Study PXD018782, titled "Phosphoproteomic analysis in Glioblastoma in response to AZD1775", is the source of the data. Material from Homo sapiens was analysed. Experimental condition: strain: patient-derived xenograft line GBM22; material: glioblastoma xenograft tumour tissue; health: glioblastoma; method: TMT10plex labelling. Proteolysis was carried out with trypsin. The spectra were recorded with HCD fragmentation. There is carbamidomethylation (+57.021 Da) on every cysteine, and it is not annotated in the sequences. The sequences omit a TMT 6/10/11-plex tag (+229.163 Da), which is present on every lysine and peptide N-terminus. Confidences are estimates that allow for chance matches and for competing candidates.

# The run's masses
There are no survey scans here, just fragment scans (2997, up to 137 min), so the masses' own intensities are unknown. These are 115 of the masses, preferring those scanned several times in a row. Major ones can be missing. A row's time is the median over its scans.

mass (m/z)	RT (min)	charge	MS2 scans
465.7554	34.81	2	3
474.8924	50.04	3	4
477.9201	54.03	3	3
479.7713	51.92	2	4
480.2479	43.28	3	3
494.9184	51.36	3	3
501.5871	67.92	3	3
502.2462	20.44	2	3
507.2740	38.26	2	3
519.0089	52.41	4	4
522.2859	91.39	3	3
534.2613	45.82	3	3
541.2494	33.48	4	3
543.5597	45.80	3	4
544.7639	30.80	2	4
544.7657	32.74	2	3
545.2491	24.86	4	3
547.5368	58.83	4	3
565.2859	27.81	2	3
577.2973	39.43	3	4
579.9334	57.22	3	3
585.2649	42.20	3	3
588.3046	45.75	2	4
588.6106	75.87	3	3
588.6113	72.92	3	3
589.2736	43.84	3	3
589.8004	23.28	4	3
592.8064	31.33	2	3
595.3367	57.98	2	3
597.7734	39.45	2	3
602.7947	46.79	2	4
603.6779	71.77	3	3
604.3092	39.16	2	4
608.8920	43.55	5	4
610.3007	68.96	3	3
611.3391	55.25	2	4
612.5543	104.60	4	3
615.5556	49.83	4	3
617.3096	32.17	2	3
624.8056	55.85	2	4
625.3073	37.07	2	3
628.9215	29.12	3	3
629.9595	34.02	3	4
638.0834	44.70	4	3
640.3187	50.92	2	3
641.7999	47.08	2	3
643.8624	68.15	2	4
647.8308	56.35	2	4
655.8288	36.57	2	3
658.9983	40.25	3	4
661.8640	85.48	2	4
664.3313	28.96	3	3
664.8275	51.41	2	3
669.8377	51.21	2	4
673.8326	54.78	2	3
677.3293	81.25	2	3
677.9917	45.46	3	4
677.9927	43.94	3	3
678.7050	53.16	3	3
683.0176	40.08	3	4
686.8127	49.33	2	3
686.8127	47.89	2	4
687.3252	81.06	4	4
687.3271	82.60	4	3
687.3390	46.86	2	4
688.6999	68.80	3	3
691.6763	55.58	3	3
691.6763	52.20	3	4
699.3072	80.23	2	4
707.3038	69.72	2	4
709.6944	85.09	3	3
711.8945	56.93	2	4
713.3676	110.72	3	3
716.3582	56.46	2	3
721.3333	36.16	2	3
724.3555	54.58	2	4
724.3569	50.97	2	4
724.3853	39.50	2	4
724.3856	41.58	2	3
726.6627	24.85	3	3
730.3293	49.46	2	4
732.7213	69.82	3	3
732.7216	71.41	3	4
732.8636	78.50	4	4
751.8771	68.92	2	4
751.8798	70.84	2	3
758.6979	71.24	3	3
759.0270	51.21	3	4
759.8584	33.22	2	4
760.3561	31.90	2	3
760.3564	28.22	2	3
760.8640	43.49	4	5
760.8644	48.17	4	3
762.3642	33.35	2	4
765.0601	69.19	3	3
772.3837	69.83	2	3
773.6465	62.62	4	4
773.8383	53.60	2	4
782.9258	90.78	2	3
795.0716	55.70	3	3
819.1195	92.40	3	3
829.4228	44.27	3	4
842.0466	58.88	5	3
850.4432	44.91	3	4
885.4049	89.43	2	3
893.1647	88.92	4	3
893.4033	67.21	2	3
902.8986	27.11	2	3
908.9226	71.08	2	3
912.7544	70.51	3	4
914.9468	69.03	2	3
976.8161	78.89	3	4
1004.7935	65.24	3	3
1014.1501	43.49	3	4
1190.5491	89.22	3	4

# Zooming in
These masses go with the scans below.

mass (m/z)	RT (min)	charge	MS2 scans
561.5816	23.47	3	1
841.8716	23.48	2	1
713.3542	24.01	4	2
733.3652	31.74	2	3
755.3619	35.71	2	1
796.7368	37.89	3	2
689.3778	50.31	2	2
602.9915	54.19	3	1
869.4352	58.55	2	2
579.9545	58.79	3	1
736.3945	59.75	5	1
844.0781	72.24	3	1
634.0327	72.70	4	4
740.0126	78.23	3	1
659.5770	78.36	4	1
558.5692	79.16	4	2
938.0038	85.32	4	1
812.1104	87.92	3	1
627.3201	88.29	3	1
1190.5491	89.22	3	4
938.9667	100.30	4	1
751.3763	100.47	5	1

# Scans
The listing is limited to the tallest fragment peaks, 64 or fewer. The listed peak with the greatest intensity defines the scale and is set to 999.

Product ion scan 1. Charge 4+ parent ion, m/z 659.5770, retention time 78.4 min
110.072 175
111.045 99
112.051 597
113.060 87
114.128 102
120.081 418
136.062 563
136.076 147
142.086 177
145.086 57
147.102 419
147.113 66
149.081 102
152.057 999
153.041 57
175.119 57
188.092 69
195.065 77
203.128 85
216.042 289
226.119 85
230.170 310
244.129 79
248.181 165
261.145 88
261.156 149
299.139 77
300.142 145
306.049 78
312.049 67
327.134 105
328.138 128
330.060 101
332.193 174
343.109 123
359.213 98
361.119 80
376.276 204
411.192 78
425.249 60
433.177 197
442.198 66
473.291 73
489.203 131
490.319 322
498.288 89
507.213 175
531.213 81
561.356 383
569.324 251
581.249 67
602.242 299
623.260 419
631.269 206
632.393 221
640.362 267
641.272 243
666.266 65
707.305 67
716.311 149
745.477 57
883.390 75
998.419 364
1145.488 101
Hits:
1. GPNAAY(ph)DFSQAATTGELAANK (0.99)
Labelled peaks: imm F = 120.081; imm Y = 136.076; imm Y(ph) = 216.042; int. AAT-18 = 226.119; intact tag = 230.170; int. AAT = 244.129; y1 = 376.276; y2-17 = 473.291; y2 = 490.319; b3 = 498.288; y3 = 561.356; b4 = 569.324; y4 = 632.393; b5 = 640.362; y5 = 745.477; b6 = 883.390; b7 = 998.419; b8 = 1145.488

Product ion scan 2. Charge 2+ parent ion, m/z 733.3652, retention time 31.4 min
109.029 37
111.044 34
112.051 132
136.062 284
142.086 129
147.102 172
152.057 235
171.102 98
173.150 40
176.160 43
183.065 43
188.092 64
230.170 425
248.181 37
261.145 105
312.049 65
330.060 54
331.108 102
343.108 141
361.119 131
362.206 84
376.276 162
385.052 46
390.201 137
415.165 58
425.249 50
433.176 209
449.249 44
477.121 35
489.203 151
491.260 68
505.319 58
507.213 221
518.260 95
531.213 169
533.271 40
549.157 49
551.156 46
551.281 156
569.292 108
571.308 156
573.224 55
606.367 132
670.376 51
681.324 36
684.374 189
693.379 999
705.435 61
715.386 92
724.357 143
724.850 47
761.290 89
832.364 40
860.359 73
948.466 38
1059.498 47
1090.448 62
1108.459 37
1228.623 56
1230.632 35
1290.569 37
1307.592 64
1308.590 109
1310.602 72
Hits:
1. CQY(ph)VTEK (0.99)
Labelled peaks: intact tag = 230.170; a1 = 362.206; y1 = 376.276; b1 = 390.201; y2 = 505.319; b2 = 518.260; y3 = 606.367; precursor-98(2+) = 684.374; y4 = 705.435; precursor-18(2+) = 724.357; precursor-17(2+) = 724.850; b3 = 761.290; a4 = 832.364; b4 = 860.359; y5 = 948.466; y6-17 = 1059.498; b6 = 1090.448

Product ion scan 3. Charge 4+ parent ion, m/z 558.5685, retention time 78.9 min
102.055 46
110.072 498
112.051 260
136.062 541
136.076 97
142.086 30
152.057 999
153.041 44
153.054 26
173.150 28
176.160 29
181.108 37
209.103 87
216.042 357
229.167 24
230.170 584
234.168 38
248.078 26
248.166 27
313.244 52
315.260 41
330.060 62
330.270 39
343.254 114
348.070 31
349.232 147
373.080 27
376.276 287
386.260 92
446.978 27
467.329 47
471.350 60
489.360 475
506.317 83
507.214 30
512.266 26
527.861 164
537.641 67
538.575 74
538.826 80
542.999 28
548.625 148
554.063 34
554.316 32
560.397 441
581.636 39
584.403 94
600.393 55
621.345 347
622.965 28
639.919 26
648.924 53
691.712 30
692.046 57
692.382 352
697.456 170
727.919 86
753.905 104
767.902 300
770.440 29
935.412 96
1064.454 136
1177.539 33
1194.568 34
Hits:
1. LYDAY(ph)ELKHALK (0.99)
Labelled peaks: imm E = 102.055; imm H = 110.072; imm Y = 136.076; int. HA-28 = 181.108; int. HA = 209.103; imm Y(ph) = 216.042; intact tag = 230.170; a1 = 315.260; b1 = 343.254; y4(2+) = 349.232; int. Y(ph)E = 373.080; y1 = 376.276; y2-18 = 471.350; y2 = 489.360; b2 = 506.317; y5(2+) = 527.861; y9(3+) = 537.641; precursor-18(4+) = 554.063; precursor-17(4+) = 554.316; y3 = 560.397; b10(3+) = 581.636; y6(2+) = 584.403; int. ELK = 600.393; b3 = 621.345; y7-18(2+) = 639.919; y7(2+) = 648.924; b4 = 692.382; y4 = 697.456; b8(2+) = 767.902; y8(2+) = 770.440; b5 = 935.412; b6 = 1064.454; b7 = 1177.539

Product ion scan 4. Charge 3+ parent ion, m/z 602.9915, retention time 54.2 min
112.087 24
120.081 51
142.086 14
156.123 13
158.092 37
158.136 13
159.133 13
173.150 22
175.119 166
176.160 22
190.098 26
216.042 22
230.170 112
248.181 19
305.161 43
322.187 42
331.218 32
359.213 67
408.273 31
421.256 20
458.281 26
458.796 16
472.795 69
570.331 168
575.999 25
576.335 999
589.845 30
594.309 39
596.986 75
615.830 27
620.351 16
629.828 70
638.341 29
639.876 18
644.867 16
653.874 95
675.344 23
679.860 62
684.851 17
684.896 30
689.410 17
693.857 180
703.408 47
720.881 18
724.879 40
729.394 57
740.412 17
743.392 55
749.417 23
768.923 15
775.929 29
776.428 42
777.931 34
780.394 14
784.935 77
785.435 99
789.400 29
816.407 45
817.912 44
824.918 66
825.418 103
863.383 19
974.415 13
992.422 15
Hits:
1. EVKEY(ph)AQVFR (0.99)
Labelled peaks: imm R-17 = 112.087; imm F = 120.081; y1-17 = 158.092; y1 = 175.119; imm Y(ph) = 216.042; intact tag = 230.170; y2-17 = 305.161; y2 = 322.187; a1 = 331.218; b1 = 359.213; b3(2+) = 408.273; y3 = 421.256; b2 = 458.281; b4(2+) = 472.795; precursor-98(3+) = 570.331; b5(2+) = 594.309; precursor-18(3+) = 596.986; y5 = 620.351; b6(2+) = 629.828; y8(2+) = 675.344; b7-18(2+) = 684.851; b7(2+) = 693.857; y9(2+) = 724.879; b8(2+) = 743.392; y6 = 863.383; y7-18 = 974.415; y7 = 992.422

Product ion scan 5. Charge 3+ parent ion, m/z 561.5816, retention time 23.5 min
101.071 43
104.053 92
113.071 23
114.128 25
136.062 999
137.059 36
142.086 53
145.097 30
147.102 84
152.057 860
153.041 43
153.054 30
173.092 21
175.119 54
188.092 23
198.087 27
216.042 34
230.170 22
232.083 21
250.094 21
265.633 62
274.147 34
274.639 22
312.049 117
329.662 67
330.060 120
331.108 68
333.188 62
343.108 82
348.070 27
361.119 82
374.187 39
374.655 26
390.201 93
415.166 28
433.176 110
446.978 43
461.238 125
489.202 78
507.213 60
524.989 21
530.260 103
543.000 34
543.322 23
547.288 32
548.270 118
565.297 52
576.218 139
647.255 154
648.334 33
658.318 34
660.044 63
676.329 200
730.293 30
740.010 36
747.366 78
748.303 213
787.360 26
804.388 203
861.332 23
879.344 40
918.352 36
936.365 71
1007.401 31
Hits:
1. CASQAGMTAY(ph)GTR (0.99)
Labelled peaks: imm Q = 101.071; imm M = 104.053; y1 = 175.119; imm Y(ph) = 216.042; intact tag = 230.170; y3 = 333.188; y6(2+) = 374.655; b1 = 390.201; b2 = 461.238; b3-18 = 530.260; b3 = 548.270; y4 = 576.218; y5 = 647.255; a4 = 648.334; b4-18 = 658.318; b4 = 676.329; y6-18 = 730.293; b5 = 747.366; y6 = 748.303; b6-17 = 787.360; b6 = 804.388; y7-18 = 861.332; y7 = 879.344; y8-18 = 918.352; y8 = 936.365; y9 = 1007.401

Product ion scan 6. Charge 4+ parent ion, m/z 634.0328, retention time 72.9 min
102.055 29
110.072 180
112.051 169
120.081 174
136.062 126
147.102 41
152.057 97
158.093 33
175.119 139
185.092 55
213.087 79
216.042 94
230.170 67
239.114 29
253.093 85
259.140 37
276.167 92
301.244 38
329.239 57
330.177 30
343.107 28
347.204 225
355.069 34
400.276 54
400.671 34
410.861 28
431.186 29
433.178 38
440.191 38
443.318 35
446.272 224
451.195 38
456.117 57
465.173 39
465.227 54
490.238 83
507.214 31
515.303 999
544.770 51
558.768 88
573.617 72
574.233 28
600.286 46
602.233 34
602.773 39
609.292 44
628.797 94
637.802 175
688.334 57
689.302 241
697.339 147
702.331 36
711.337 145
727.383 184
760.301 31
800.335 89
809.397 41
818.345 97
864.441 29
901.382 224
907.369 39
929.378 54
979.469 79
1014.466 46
Hits:
1. VADPDHDHTGFLT(ph)EY(ph)VATR (0.98)
Labelled peaks: imm E = 102.055; imm H = 110.072; imm F = 120.081; y1-17 = 158.093; y1 = 175.119; int. DP-28 = 185.092; int. DP = 213.087; imm Y(ph) = 216.042; intact tag = 230.170; int. HT = 239.114; int. DH = 253.093; y2-17 = 259.140; y2 = 276.167; a1 = 301.244; b1 = 329.239; y3-17 = 330.177; int. Y(ph)V = 343.107; y3 = 347.204; b2 = 400.276; y6-18(2+) = 400.671; y4 = 446.272; y7-98(2+) = 451.195; int. DPDH = 465.173; b7(2+) = 490.238; b3 = 515.303; b8(2+) = 558.768; b9-18(2+) = 600.286; int. PDHDH = 602.233; b9(2+) = 609.292; b10-18(2+) = 628.797; b10(2+) = 637.802; y5 = 689.302; b11-18(2+) = 702.331; b11(2+) = 711.337; b5 = 727.383; y6-18 = 800.335; b13-98(2+) = 809.397; y6 = 818.345; b6 = 864.441; y7-98 = 901.382; b7 = 979.469; y8-98 = 1014.466

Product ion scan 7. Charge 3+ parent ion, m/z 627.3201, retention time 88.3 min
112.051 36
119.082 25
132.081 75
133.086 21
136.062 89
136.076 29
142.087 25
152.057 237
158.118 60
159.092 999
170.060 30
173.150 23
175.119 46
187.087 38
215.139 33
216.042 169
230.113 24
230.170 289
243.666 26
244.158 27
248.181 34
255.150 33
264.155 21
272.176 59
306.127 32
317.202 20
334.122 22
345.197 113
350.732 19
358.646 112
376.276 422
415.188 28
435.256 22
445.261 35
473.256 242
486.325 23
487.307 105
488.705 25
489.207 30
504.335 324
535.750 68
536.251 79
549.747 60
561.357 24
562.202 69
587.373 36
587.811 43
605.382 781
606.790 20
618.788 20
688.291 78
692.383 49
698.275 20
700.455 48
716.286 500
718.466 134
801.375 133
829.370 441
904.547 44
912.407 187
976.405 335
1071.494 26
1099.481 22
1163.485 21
Hits:
1. DQY(ph)LM(ox)WLTQK (0.99)
Labelled peaks: imm Y = 136.076; imm W = 159.092; int. LT = 215.139; imm Y(ph) = 216.042; int. TQ = 230.113; intact tag = 230.170; y2-17(2+) = 244.158; int. M(ox)W-28 = 306.127; a1 = 317.202; int. M(ox)W = 334.122; b1 = 345.197; y4-18(2+) = 350.732; y1 = 376.276; a2 = 445.261; b2 = 473.256; y2-18 = 486.325; y2-17 = 487.307; y2 = 504.335; y3-18 = 587.373; y3 = 605.382; a3 = 688.291; b3-18 = 698.275; y4-18 = 700.455; b3 = 716.286; y4 = 718.466; a4 = 801.375; b4 = 829.370; y5 = 904.547; b5-64 = 912.407; b5 = 976.405

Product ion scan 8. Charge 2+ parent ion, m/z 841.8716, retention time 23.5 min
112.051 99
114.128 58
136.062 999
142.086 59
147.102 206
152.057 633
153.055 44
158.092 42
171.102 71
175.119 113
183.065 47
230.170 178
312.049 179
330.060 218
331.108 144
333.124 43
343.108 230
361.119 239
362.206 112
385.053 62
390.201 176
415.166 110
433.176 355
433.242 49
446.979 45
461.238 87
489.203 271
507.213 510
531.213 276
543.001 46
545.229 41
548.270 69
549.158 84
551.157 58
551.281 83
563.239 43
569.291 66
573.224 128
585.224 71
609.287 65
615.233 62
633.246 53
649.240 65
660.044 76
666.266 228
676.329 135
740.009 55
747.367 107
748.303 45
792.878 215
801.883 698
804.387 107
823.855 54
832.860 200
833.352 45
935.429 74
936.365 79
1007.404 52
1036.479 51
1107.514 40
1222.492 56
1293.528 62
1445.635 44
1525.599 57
Same neutral mass as scan 5, at another charge and at about the same time. Shared peaks include scan 5's b3, b4, b5, b6, y1, y6, y8 and y9.
Hits:
1. CASQAGMTAY(ph)GTR (0.99)
Labelled peaks: y1-17 = 158.092; y1 = 175.119; intact tag = 230.170; a1 = 362.206; b1 = 390.201; a2 = 433.242; b2 = 461.238; b3 = 548.270; b4 = 676.329; b5 = 747.367; y6 = 748.303; precursor-98(2+) = 792.878; b6 = 804.387; precursor-18(2+) = 832.860; precursor-17(2+) = 833.352; b7 = 935.429; y8 = 936.365; y9 = 1007.404; b8 = 1036.479; b9 = 1107.514; y11 = 1222.492; y12 = 1293.528

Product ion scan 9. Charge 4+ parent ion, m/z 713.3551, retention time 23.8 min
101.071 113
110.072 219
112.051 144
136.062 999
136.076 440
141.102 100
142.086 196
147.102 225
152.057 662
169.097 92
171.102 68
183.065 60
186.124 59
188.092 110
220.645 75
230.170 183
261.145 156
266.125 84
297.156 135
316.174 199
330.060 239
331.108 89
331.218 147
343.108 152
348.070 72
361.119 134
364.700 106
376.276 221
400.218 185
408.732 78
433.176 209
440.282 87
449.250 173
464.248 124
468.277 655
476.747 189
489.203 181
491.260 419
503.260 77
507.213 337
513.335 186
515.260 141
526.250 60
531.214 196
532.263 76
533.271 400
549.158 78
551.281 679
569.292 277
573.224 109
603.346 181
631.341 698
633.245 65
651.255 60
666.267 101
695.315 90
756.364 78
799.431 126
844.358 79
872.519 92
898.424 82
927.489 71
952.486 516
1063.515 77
Hits:
1. THYPAQQGEYQTHQPVY(ph)HK (0.99)
Labelled peaks: imm Q = 101.071; imm H = 110.072; imm Y = 136.076; intact tag = 230.170; int. PAQ = 297.156; b3(2+) = 316.174; b1 = 331.218; b4(2+) = 364.700; y1 = 376.276; b5(2+) = 400.218; a2 = 440.282; b6(2+) = 464.248; b2 = 468.277; y5(2+) = 476.747; y2 = 513.335; y6-17(2+) = 532.263; a3 = 603.346; b3 = 631.341; y3 = 756.364; b5 = 799.431; y12(2+) = 898.424; b6 = 927.489; y5 = 952.486; y6-17 = 1063.515

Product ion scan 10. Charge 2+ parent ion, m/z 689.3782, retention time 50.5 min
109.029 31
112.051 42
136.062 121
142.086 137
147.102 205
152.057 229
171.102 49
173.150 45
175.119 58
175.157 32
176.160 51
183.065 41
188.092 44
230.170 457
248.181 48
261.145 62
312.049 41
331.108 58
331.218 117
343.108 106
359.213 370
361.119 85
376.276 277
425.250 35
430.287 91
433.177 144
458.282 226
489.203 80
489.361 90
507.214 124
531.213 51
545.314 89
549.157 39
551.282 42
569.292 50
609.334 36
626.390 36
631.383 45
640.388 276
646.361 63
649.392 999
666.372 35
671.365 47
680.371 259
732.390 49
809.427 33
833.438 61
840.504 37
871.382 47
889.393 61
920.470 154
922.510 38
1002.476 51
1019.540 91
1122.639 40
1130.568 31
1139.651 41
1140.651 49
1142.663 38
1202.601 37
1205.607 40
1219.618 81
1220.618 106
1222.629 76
Hits:
1. EVSTY(ph)IK (0.99)
Labelled peaks: intact tag = 230.170; a1 = 331.218; b1 = 359.213; y1 = 376.276; a2 = 430.287; b2 = 458.282; y2 = 489.361; b3 = 545.314; precursor-98(2+) = 640.388; b4 = 646.361; precursor-18(2+) = 680.371; y3 = 732.390; y4 = 833.438; b5-18 = 871.382; b5 = 889.393; y5 = 920.470; b6 = 1002.476; y6 = 1019.540

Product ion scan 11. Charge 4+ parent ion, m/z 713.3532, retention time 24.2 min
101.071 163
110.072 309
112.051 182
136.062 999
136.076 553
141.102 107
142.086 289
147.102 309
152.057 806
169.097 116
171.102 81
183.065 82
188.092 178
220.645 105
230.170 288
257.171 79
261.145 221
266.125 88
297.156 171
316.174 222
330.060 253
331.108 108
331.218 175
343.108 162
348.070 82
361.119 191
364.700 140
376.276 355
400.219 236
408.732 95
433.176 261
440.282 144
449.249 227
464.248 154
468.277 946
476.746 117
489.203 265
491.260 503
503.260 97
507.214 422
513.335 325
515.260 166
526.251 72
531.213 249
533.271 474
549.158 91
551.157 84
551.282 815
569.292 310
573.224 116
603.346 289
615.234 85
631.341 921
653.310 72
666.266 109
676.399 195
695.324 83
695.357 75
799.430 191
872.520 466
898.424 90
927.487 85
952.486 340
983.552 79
The same precursor as scan 9 and at about the same time. A modification may sit on another residue here, which would move the fragments between the two sites. Recurring here: that scan's b4(2+), b5, b5(2+), b6, b6(2+), y1, y2 and y12(2+).
Hits:
1. THYPAQQGEY(ph)QTHQPVYHK (0.90)
2. THYPAQQGEYQT(ph)HQPVYHK (0.05)
Labelled peaks (first sequence): imm Q = 101.071; imm H = 110.072; imm Y = 136.076; intact tag = 230.170; y2(2+) = 257.171; int. PAQ = 297.156; b3(2+) = 316.174; b1 = 331.218; b4(2+) = 364.700; y1 = 376.276; b5(2+) = 400.219; a2 = 440.282; b6(2+) = 464.248; b2 = 468.277; y2 = 513.335; a3 = 603.346; b3 = 631.341; y3 = 676.399; b5 = 799.430; y5 = 872.520; y12(2+) = 898.424; b6 = 927.487; y6-17 = 983.552

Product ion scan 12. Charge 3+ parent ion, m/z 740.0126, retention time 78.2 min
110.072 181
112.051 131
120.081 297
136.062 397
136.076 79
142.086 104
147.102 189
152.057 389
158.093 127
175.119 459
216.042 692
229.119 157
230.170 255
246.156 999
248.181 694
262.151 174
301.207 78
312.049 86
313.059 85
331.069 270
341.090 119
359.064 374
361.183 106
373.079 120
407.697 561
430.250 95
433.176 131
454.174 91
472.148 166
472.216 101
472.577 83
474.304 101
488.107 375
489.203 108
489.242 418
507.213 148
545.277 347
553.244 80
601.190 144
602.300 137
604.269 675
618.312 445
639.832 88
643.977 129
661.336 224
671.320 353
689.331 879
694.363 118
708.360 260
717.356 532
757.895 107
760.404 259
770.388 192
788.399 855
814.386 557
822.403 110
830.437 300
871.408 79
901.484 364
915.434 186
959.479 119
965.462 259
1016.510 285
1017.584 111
Hits:
1. AEDGSVIDY(ph)ELIDQDAR (0.99)
Labelled peaks: imm Y = 136.076; y1-17 = 158.093; y1 = 175.119; imm Y(ph) = 216.042; int. ID = 229.119; intact tag = 230.170; y2 = 246.156; b1 = 301.207; int. DY(ph)-28 = 331.069; int. DY(ph) = 359.064; y3 = 361.183; int. Y(ph)E = 373.079; b2 = 430.250; int. IDY(ph) = 472.148; y4-17 = 472.216; int. DY(ph)E = 488.107; y4 = 489.242; b3 = 545.277; int. IDY(ph)E = 601.190; b4 = 602.300; y5 = 604.269; a5 = 661.336; b5-18 = 671.320; b5 = 689.331; y6 = 717.356; a6 = 760.404; b6-18 = 770.388; b6 = 788.399; y7 = 830.437; b7 = 901.484; y8 = 959.479; b8 = 1016.510

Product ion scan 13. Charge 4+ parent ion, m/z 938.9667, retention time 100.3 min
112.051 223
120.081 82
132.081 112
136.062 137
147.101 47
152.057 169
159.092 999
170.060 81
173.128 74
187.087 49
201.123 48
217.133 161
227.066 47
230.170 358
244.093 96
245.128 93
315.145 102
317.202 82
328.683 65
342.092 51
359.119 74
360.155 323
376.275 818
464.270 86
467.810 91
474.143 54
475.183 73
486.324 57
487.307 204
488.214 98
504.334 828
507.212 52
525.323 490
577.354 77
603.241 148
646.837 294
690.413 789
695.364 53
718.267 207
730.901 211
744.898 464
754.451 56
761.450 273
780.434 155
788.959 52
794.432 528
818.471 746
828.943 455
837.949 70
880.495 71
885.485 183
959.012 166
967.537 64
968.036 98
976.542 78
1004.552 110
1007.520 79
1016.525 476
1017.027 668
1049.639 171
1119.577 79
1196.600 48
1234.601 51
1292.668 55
Hits:
1. SFIKDY(ph)PVVSIEDPFDQDDWGAWQK (0.99)
Labelled peaks: imm F = 120.081; imm W = 159.092; int. SI-28 = 173.128; int. SI = 201.123; int. PF-28 = 217.133; intact tag = 230.170; int. DQ = 244.093; int. PF = 245.128; int. WQ = 315.145; b1 = 317.202; int. DQD = 359.119; int. DPF = 360.155; y1 = 376.275; b2 = 464.270; b4(2+) = 467.810; int. DQDD = 474.143; int. DPFD = 475.183; y2-18 = 486.324; y2-17 = 487.307; int. PFDQ = 488.214; y2 = 504.334; b5(2+) = 525.323; b3 = 577.354; int. PFDQD = 603.241; b6(2+) = 646.837; y3 = 690.413; b7(2+) = 695.364; int. PFDQDD = 718.267; b8(2+) = 744.898; y4 = 761.450; b9(2+) = 794.432; y5 = 818.471; b10-18(2+) = 828.943; b10(2+) = 837.949; b11-18(2+) = 885.485; b12(2+) = 959.012; y6 = 1004.552; b13-18(2+) = 1007.520; b13(2+) = 1016.525; b13(2+) 13C = 1017.027; b5 = 1049.639; y7 = 1119.577; y8 = 1234.601; b6 = 1292.668

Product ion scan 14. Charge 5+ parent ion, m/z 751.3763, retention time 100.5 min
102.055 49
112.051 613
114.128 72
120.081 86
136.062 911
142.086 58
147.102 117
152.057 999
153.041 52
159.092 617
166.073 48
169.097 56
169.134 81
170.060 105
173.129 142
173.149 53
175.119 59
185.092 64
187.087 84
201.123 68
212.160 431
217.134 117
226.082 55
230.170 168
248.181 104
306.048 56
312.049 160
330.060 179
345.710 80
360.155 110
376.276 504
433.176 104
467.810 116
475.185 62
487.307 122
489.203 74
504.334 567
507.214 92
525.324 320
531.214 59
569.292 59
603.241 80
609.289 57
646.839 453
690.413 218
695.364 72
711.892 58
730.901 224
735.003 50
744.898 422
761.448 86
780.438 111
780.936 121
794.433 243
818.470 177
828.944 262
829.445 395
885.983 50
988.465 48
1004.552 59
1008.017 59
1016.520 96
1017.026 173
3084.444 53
Same neutral mass as scan 13, in a different charge state and at about the same time. Shared peaks include that scan's b9(2+), b13(2+), y1, y2, y3, y4, y5 and y6.
Hits:
1. SFIKDY(ph)PVVSIEDPFDQDDWGAWQK (0.99)
Labelled peaks: imm E = 102.055; imm F = 120.081; imm W = 159.092; int. SI-28 = 173.129; int. SI = 201.123; intact tag = 230.170; y3(2+) = 345.710; int. DPF = 360.155; y1 = 376.276; b4(2+) = 467.810; int. DPFD = 475.185; y2-17 = 487.307; y2 = 504.334; b5(2+) = 525.324; int. PFDQD = 603.241; y8-17(2+) = 609.289; b6(2+) = 646.839; y3 = 690.413; b7(2+) = 695.364; b8(2+) = 744.898; y4 = 761.448; b9(2+) = 794.433; y5 = 818.470; b10-18(2+) = 828.944; b10-18(2+) 13C = 829.445; b11-17(2+) = 885.983; y6 = 1004.552; b13-17(2+) = 1008.017; b13(2+) = 1016.520; b13(2+) 13C = 1017.026

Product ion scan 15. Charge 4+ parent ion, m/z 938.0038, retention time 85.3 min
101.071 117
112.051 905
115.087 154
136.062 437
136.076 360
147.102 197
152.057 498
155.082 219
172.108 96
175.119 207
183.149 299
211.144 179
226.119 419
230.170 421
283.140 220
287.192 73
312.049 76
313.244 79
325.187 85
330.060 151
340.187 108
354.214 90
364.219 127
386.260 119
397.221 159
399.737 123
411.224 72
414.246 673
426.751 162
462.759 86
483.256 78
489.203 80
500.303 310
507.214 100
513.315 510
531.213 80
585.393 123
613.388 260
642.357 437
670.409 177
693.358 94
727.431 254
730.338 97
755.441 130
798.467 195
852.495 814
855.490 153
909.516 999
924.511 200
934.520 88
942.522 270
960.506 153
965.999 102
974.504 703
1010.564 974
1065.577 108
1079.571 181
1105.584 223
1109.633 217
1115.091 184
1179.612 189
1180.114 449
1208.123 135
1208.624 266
Hits:
1. GVNIGGAGSYIY(ph)EKPLAEGPQVTGPIEVPAAR (0.95)
Labelled peaks: imm Q = 101.071; imm Y = 136.076; int. GP = 155.082; y1 = 175.119; int. PL-28 = 183.149; int. PL = 211.144; int. PQ = 226.119; intact tag = 230.170; int. GPQ = 283.140; b1 = 287.192; int. PQV = 325.187; int. PIE = 340.187; b2 = 386.260; y4-17 = 397.221; int. PLAE = 411.224; y4 = 414.246; y8(2+) = 426.751; int. PQVTG = 483.256; b3 = 500.303; y5 = 513.315; a4 = 585.393; b4 = 613.388; y6 = 642.357; b5 = 670.409; b6 = 727.431; int. Y(ph)EK = 730.338; y7 = 755.441; b7 = 798.467; y8 = 852.495; b8 = 855.490; y9 = 909.516; b9-18 = 924.511; b9 = 942.522; b14-17(2+) = 965.999; b14(2+) = 974.504; y10 = 1010.564; b16(2+) = 1079.571; b10 = 1105.584; y11 = 1109.633; b17(2+) = 1115.091; b18(2+) = 1179.612; b18(2+) 13C = 1180.114; b19(2+) = 1208.123; b19(2+) 13C = 1208.624

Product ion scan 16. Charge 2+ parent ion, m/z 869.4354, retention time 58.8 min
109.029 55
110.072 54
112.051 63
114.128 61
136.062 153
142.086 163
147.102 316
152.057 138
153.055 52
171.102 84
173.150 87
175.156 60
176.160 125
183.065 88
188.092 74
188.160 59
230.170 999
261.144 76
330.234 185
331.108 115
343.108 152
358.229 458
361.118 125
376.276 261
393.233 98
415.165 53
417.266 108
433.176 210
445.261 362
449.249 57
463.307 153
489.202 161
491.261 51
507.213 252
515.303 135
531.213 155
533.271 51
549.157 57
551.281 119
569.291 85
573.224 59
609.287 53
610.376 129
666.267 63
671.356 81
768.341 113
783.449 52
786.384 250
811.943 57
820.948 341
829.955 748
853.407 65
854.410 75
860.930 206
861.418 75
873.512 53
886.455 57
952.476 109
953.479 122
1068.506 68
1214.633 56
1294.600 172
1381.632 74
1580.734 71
Hits:
1. QSPEDVY(ph)FSK (0.99)
Labelled peaks: intact tag = 230.170; a1 = 330.234; b1 = 358.229; y1 = 376.276; a2 = 417.266; b2 = 445.261; y2 = 463.307; y3 = 610.376; b4 = 671.356; b5 = 786.384; y4 = 853.407; y5 = 952.476; y5 13C = 953.479

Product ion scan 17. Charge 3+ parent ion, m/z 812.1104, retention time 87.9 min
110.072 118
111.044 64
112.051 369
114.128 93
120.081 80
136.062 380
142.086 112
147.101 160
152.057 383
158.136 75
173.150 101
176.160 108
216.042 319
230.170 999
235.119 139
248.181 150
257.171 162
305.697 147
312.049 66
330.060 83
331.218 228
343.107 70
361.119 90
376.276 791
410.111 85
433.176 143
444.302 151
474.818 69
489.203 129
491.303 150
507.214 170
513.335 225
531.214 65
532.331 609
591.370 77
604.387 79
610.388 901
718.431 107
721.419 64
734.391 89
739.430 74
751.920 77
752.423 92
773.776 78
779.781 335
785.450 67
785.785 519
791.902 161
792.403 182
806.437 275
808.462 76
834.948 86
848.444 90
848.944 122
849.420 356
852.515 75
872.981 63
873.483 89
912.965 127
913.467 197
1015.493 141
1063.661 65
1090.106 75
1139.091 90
Hits:
1. TIFKDFY(ph)ELEPHK (0.99)
Labelled peaks: imm H = 110.072; imm F = 120.081; imm Y(ph) = 216.042; intact tag = 230.170; y2(2+) = 257.171; y3(2+) = 305.697; b1 = 331.218; y1 = 376.276; b2 = 444.302; b4(2+) = 474.818; y2 = 513.335; b5(2+) = 532.331; b3 = 591.370; y3 = 610.388; y4-18 = 721.419; y4 = 739.430; b8(2+) = 791.902; b8(2+) 13C = 792.403; precursor-17(3+) = 806.437; b9(2+) = 848.444; b9(2+) 13C = 848.944; y5 = 852.515; b10(2+) = 912.965; y10-18(2+) = 913.467; b5 = 1063.661

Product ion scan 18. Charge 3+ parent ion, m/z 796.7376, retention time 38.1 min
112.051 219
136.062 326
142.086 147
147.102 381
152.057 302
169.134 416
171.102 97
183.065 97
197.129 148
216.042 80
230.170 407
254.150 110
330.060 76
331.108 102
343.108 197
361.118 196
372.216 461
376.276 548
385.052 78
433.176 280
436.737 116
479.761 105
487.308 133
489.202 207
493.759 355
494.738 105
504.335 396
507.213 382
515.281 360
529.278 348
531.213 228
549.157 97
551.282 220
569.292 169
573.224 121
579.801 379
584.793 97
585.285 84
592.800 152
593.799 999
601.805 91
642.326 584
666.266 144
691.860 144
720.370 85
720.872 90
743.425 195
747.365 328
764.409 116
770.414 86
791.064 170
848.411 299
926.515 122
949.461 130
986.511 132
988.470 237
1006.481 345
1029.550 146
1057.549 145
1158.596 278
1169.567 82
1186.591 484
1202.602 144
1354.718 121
Hits:
1. LREDENAEPVGTTY(ph)QK (0.99)
Labelled peaks: int. PV-28 = 169.134; int. PV = 197.129; imm Y(ph) = 216.042; intact tag = 230.170; int. PVG = 254.150; b4(2+) = 372.216; y1 = 376.276; b5(2+) = 436.737; y2-17 = 487.308; b6(2+) = 493.759; y6-18(2+) = 494.738; y2 = 504.335; b7(2+) = 529.278; b8-18(2+) = 584.793; b8-17(2+) = 585.285; y8-18(2+) = 592.800; b8(2+) = 593.799; y8(2+) = 601.805; b9(2+) = 642.326; b10(2+) = 691.860; b11(2+) = 720.370; b11(2+) 13C = 720.872; b4 = 743.425; y3 = 747.365; precursor-17(3+) = 791.064; y4 = 848.411; y5 = 949.461; b6 = 986.511; y6-18 = 988.470; y6 = 1006.481; a7 = 1029.550; b7 = 1057.549; a8 = 1158.596; b8-17 = 1169.567; b8 = 1186.591; y8 = 1202.602

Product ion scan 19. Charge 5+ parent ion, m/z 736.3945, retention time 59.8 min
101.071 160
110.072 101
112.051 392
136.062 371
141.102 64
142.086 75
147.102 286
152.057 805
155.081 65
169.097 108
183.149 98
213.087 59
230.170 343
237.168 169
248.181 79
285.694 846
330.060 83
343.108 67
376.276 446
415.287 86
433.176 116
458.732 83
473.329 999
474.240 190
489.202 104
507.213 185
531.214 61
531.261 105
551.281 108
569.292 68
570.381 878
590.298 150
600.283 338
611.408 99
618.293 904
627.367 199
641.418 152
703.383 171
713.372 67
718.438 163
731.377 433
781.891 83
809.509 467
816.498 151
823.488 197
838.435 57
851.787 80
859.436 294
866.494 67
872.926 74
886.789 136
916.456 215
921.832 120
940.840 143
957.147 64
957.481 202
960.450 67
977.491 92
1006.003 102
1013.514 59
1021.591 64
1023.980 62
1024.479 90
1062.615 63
Hits:
1. EDGSLQGPIGNQHIY(ph)QPVGKPDPAAPPK (0.99)
Labelled peaks: imm Q = 101.071; imm H = 110.072; int. PA-28 = 141.102; int. GP = 155.081; int. PA = 169.097; int. PD = 213.087; intact tag = 230.170; y2(2+) = 237.168; y3(2+) = 285.694; y1 = 376.276; int. GK = 415.287; y2 = 473.329; b2 = 474.240; b3 = 531.261; y3 = 570.381; a4 = 590.298; b4-18 = 600.283; int. PVGK = 611.408; b4 = 618.293; int. GKPD = 627.367; y4 = 641.418; a5 = 703.383; b5-18 = 713.372; y10(2+) = 718.438; b5 = 731.377; b13(2+) = 781.891; y6 = 809.509; y12(2+) = 816.498; int. PVGKPD = 823.488; b14(2+) = 838.435; b6 = 859.436; b7 = 916.456; b22(3+) = 957.147; b22(3+) 13C = 957.481; b8 = 1013.514; y8 = 1021.591; b16(2+) = 1023.980; b16(2+) 13C = 1024.479

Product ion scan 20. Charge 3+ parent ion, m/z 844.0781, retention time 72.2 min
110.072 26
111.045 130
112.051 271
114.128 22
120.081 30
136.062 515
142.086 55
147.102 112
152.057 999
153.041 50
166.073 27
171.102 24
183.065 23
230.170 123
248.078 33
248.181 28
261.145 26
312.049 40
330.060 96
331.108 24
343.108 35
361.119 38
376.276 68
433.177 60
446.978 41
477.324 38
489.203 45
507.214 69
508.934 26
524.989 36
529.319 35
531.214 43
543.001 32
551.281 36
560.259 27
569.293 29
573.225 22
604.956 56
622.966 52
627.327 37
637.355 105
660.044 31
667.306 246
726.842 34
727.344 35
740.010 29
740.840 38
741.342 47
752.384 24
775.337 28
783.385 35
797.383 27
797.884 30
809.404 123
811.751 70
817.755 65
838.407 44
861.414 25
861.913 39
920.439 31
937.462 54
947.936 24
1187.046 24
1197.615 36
Hits:
1. YY(ph)RPTEVDFLQGDCTK (0.65)
2. Y(ph)YRPTEVDFLQGDCTK (0.30)
Labelled peaks (first sequence): imm F = 120.081; intact tag = 230.170; y1 = 376.276; y2 = 477.324; b6(2+) = 560.259; y3 = 637.355; b8(2+) = 667.306; b9(2+) = 740.840; b9(2+) 13C = 741.342; y4 = 752.384; b3-17 = 775.337; b10(2+) = 797.383; b10(2+) 13C = 797.884; y5 = 809.404; precursor-17(3+) = 838.407; b11(2+) = 861.414; b11(2+) 13C = 861.913; y6-17 = 920.439; y6 = 937.462; y8 = 1197.615

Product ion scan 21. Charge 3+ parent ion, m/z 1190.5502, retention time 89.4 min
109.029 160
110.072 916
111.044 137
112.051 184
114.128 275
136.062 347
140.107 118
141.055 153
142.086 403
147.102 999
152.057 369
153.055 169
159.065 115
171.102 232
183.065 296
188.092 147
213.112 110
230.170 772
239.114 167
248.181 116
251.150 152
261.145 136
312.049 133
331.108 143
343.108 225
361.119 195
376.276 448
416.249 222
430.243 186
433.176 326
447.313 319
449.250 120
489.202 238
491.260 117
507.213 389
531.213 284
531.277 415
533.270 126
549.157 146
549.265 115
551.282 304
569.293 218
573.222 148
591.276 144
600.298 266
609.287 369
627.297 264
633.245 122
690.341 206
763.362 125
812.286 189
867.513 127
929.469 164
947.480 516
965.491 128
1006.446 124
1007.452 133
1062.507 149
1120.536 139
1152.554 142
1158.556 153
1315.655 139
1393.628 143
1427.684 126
Hits:
1. WDS(ph)YENLSADGEVLHTQGPVDGSLY(ph)AK (0.90)
Labelled peaks: imm H = 110.072; intact tag = 230.170; y1 = 376.276; b1 = 416.249; y2 = 447.313; b2 = 531.277; int. PVDGSL = 569.293; b3-98 = 600.298; y3 = 690.341; b4-98 = 763.362; y6-18 = 929.469; y6 = 947.480; b6-98 = 1006.446; b6-98 13C = 1007.452; y7 = 1062.507; y10 = 1315.655; y24-18(2+) = 1427.684

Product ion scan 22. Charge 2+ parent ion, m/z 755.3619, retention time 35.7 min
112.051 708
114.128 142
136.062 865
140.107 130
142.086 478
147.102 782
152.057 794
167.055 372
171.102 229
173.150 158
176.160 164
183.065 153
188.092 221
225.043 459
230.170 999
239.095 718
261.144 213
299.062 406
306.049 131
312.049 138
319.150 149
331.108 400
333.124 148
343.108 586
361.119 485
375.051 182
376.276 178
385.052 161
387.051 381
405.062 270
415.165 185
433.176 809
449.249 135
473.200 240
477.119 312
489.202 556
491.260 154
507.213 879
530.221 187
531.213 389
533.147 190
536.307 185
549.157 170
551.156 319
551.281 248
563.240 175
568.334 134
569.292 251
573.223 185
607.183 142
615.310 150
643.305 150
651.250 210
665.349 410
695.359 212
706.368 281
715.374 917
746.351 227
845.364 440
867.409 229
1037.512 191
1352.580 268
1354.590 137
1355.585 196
Hits:
1. Y(ph)GISDECK (0.90)
Labelled peaks: intact tag = 230.170; y1 = 376.276; b1 = 473.200; b2 = 530.221; y2 = 536.307; a3 = 615.310; b3 = 643.305; y3 = 665.349; precursor-98(2+) = 706.368; precursor-18(2+) = 746.351; b5 = 845.364; y5 = 867.409; y7 = 1037.512

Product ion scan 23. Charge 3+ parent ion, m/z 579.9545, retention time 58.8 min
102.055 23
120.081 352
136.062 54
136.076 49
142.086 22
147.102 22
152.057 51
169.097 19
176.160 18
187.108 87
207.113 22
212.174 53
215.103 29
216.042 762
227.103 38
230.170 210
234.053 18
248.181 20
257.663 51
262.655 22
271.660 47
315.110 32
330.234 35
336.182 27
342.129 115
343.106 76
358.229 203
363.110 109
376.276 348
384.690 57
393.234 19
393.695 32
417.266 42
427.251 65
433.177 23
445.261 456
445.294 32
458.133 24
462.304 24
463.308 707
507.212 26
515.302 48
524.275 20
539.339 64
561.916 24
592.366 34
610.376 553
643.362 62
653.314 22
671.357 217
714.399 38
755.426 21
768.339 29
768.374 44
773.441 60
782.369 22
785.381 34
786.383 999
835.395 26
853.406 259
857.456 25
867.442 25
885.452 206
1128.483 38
Same neutral mass as scan 16, in a different charge state and at about the same time. Shared peaks include scan 16's b1, b2, b4, b5, y1, y2, y3 and y4.
Hits:
1. QSPEDVY(ph)FSK (0.99)
Labelled peaks: imm E = 102.055; imm F = 120.081; imm Y = 136.076; int. DV-28 = 187.108; int. DV = 215.103; imm Y(ph) = 216.042; int. PE = 227.103; intact tag = 230.170; int. VY(ph)-28 = 315.110; a1 = 330.234; int. PED = 342.129; int. VY(ph) = 343.106; b1 = 358.229; y1 = 376.276; a2 = 417.266; b2-18 = 427.251; b2 = 445.261; y2-18 = 445.294; int. DVY(ph) = 458.133; y2 = 463.308; y3-18 = 592.366; y3 = 610.376; a4 = 643.362; b4 = 671.357; b5-18 = 768.374; b5 = 786.383; y4-18 = 835.395; y4 = 853.406; a6 = 857.456; b6-18 = 867.442; b6 = 885.452; b7 = 1128.483

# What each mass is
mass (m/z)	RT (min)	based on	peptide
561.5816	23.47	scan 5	CASQAGMTAY(ph)GTR
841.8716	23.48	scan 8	CASQAGMTAY(ph)GTR
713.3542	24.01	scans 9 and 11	THYPAQQGEYQTHQPVY(ph)HK
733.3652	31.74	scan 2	CQY(ph)VTEK
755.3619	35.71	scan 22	Y(ph)GISDECK
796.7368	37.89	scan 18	LREDENAEPVGTTY(ph)QK
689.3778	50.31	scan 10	EVSTY(ph)IK
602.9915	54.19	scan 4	EVKEY(ph)AQVFR
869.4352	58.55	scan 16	QSPEDVY(ph)FSK
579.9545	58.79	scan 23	QSPEDVY(ph)FSK
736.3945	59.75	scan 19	EDGSLQGPIGNQHIY(ph)QPVGKPDPAAPPK
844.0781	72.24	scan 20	YY(ph)RPTEVDFLQGDCTK (site uncertain)
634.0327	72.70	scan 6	VADPDHDHTGFLT(ph)EY(ph)VATR
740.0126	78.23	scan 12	AEDGSVIDY(ph)ELIDQDAR
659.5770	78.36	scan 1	GPNAAY(ph)DFSQAATTGELAANK
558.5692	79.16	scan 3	LYDAY(ph)ELKHALK
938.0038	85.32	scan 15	GVNIGGAGSYIY(ph)EKPLAEGPQVTGPIEVPAAR
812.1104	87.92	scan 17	TIFKDFY(ph)ELEPHK
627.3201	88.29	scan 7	DQY(ph)LM(ox)WLTQK
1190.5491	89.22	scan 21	WDS(ph)YENLSADGEVLHTQGPVDGSLY(ph)AK
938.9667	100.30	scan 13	SFIKDY(ph)PVVSIEDPFDQDDWGAWQK
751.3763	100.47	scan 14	SFIKDY(ph)PVVSIEDPFDQDDWGAWQK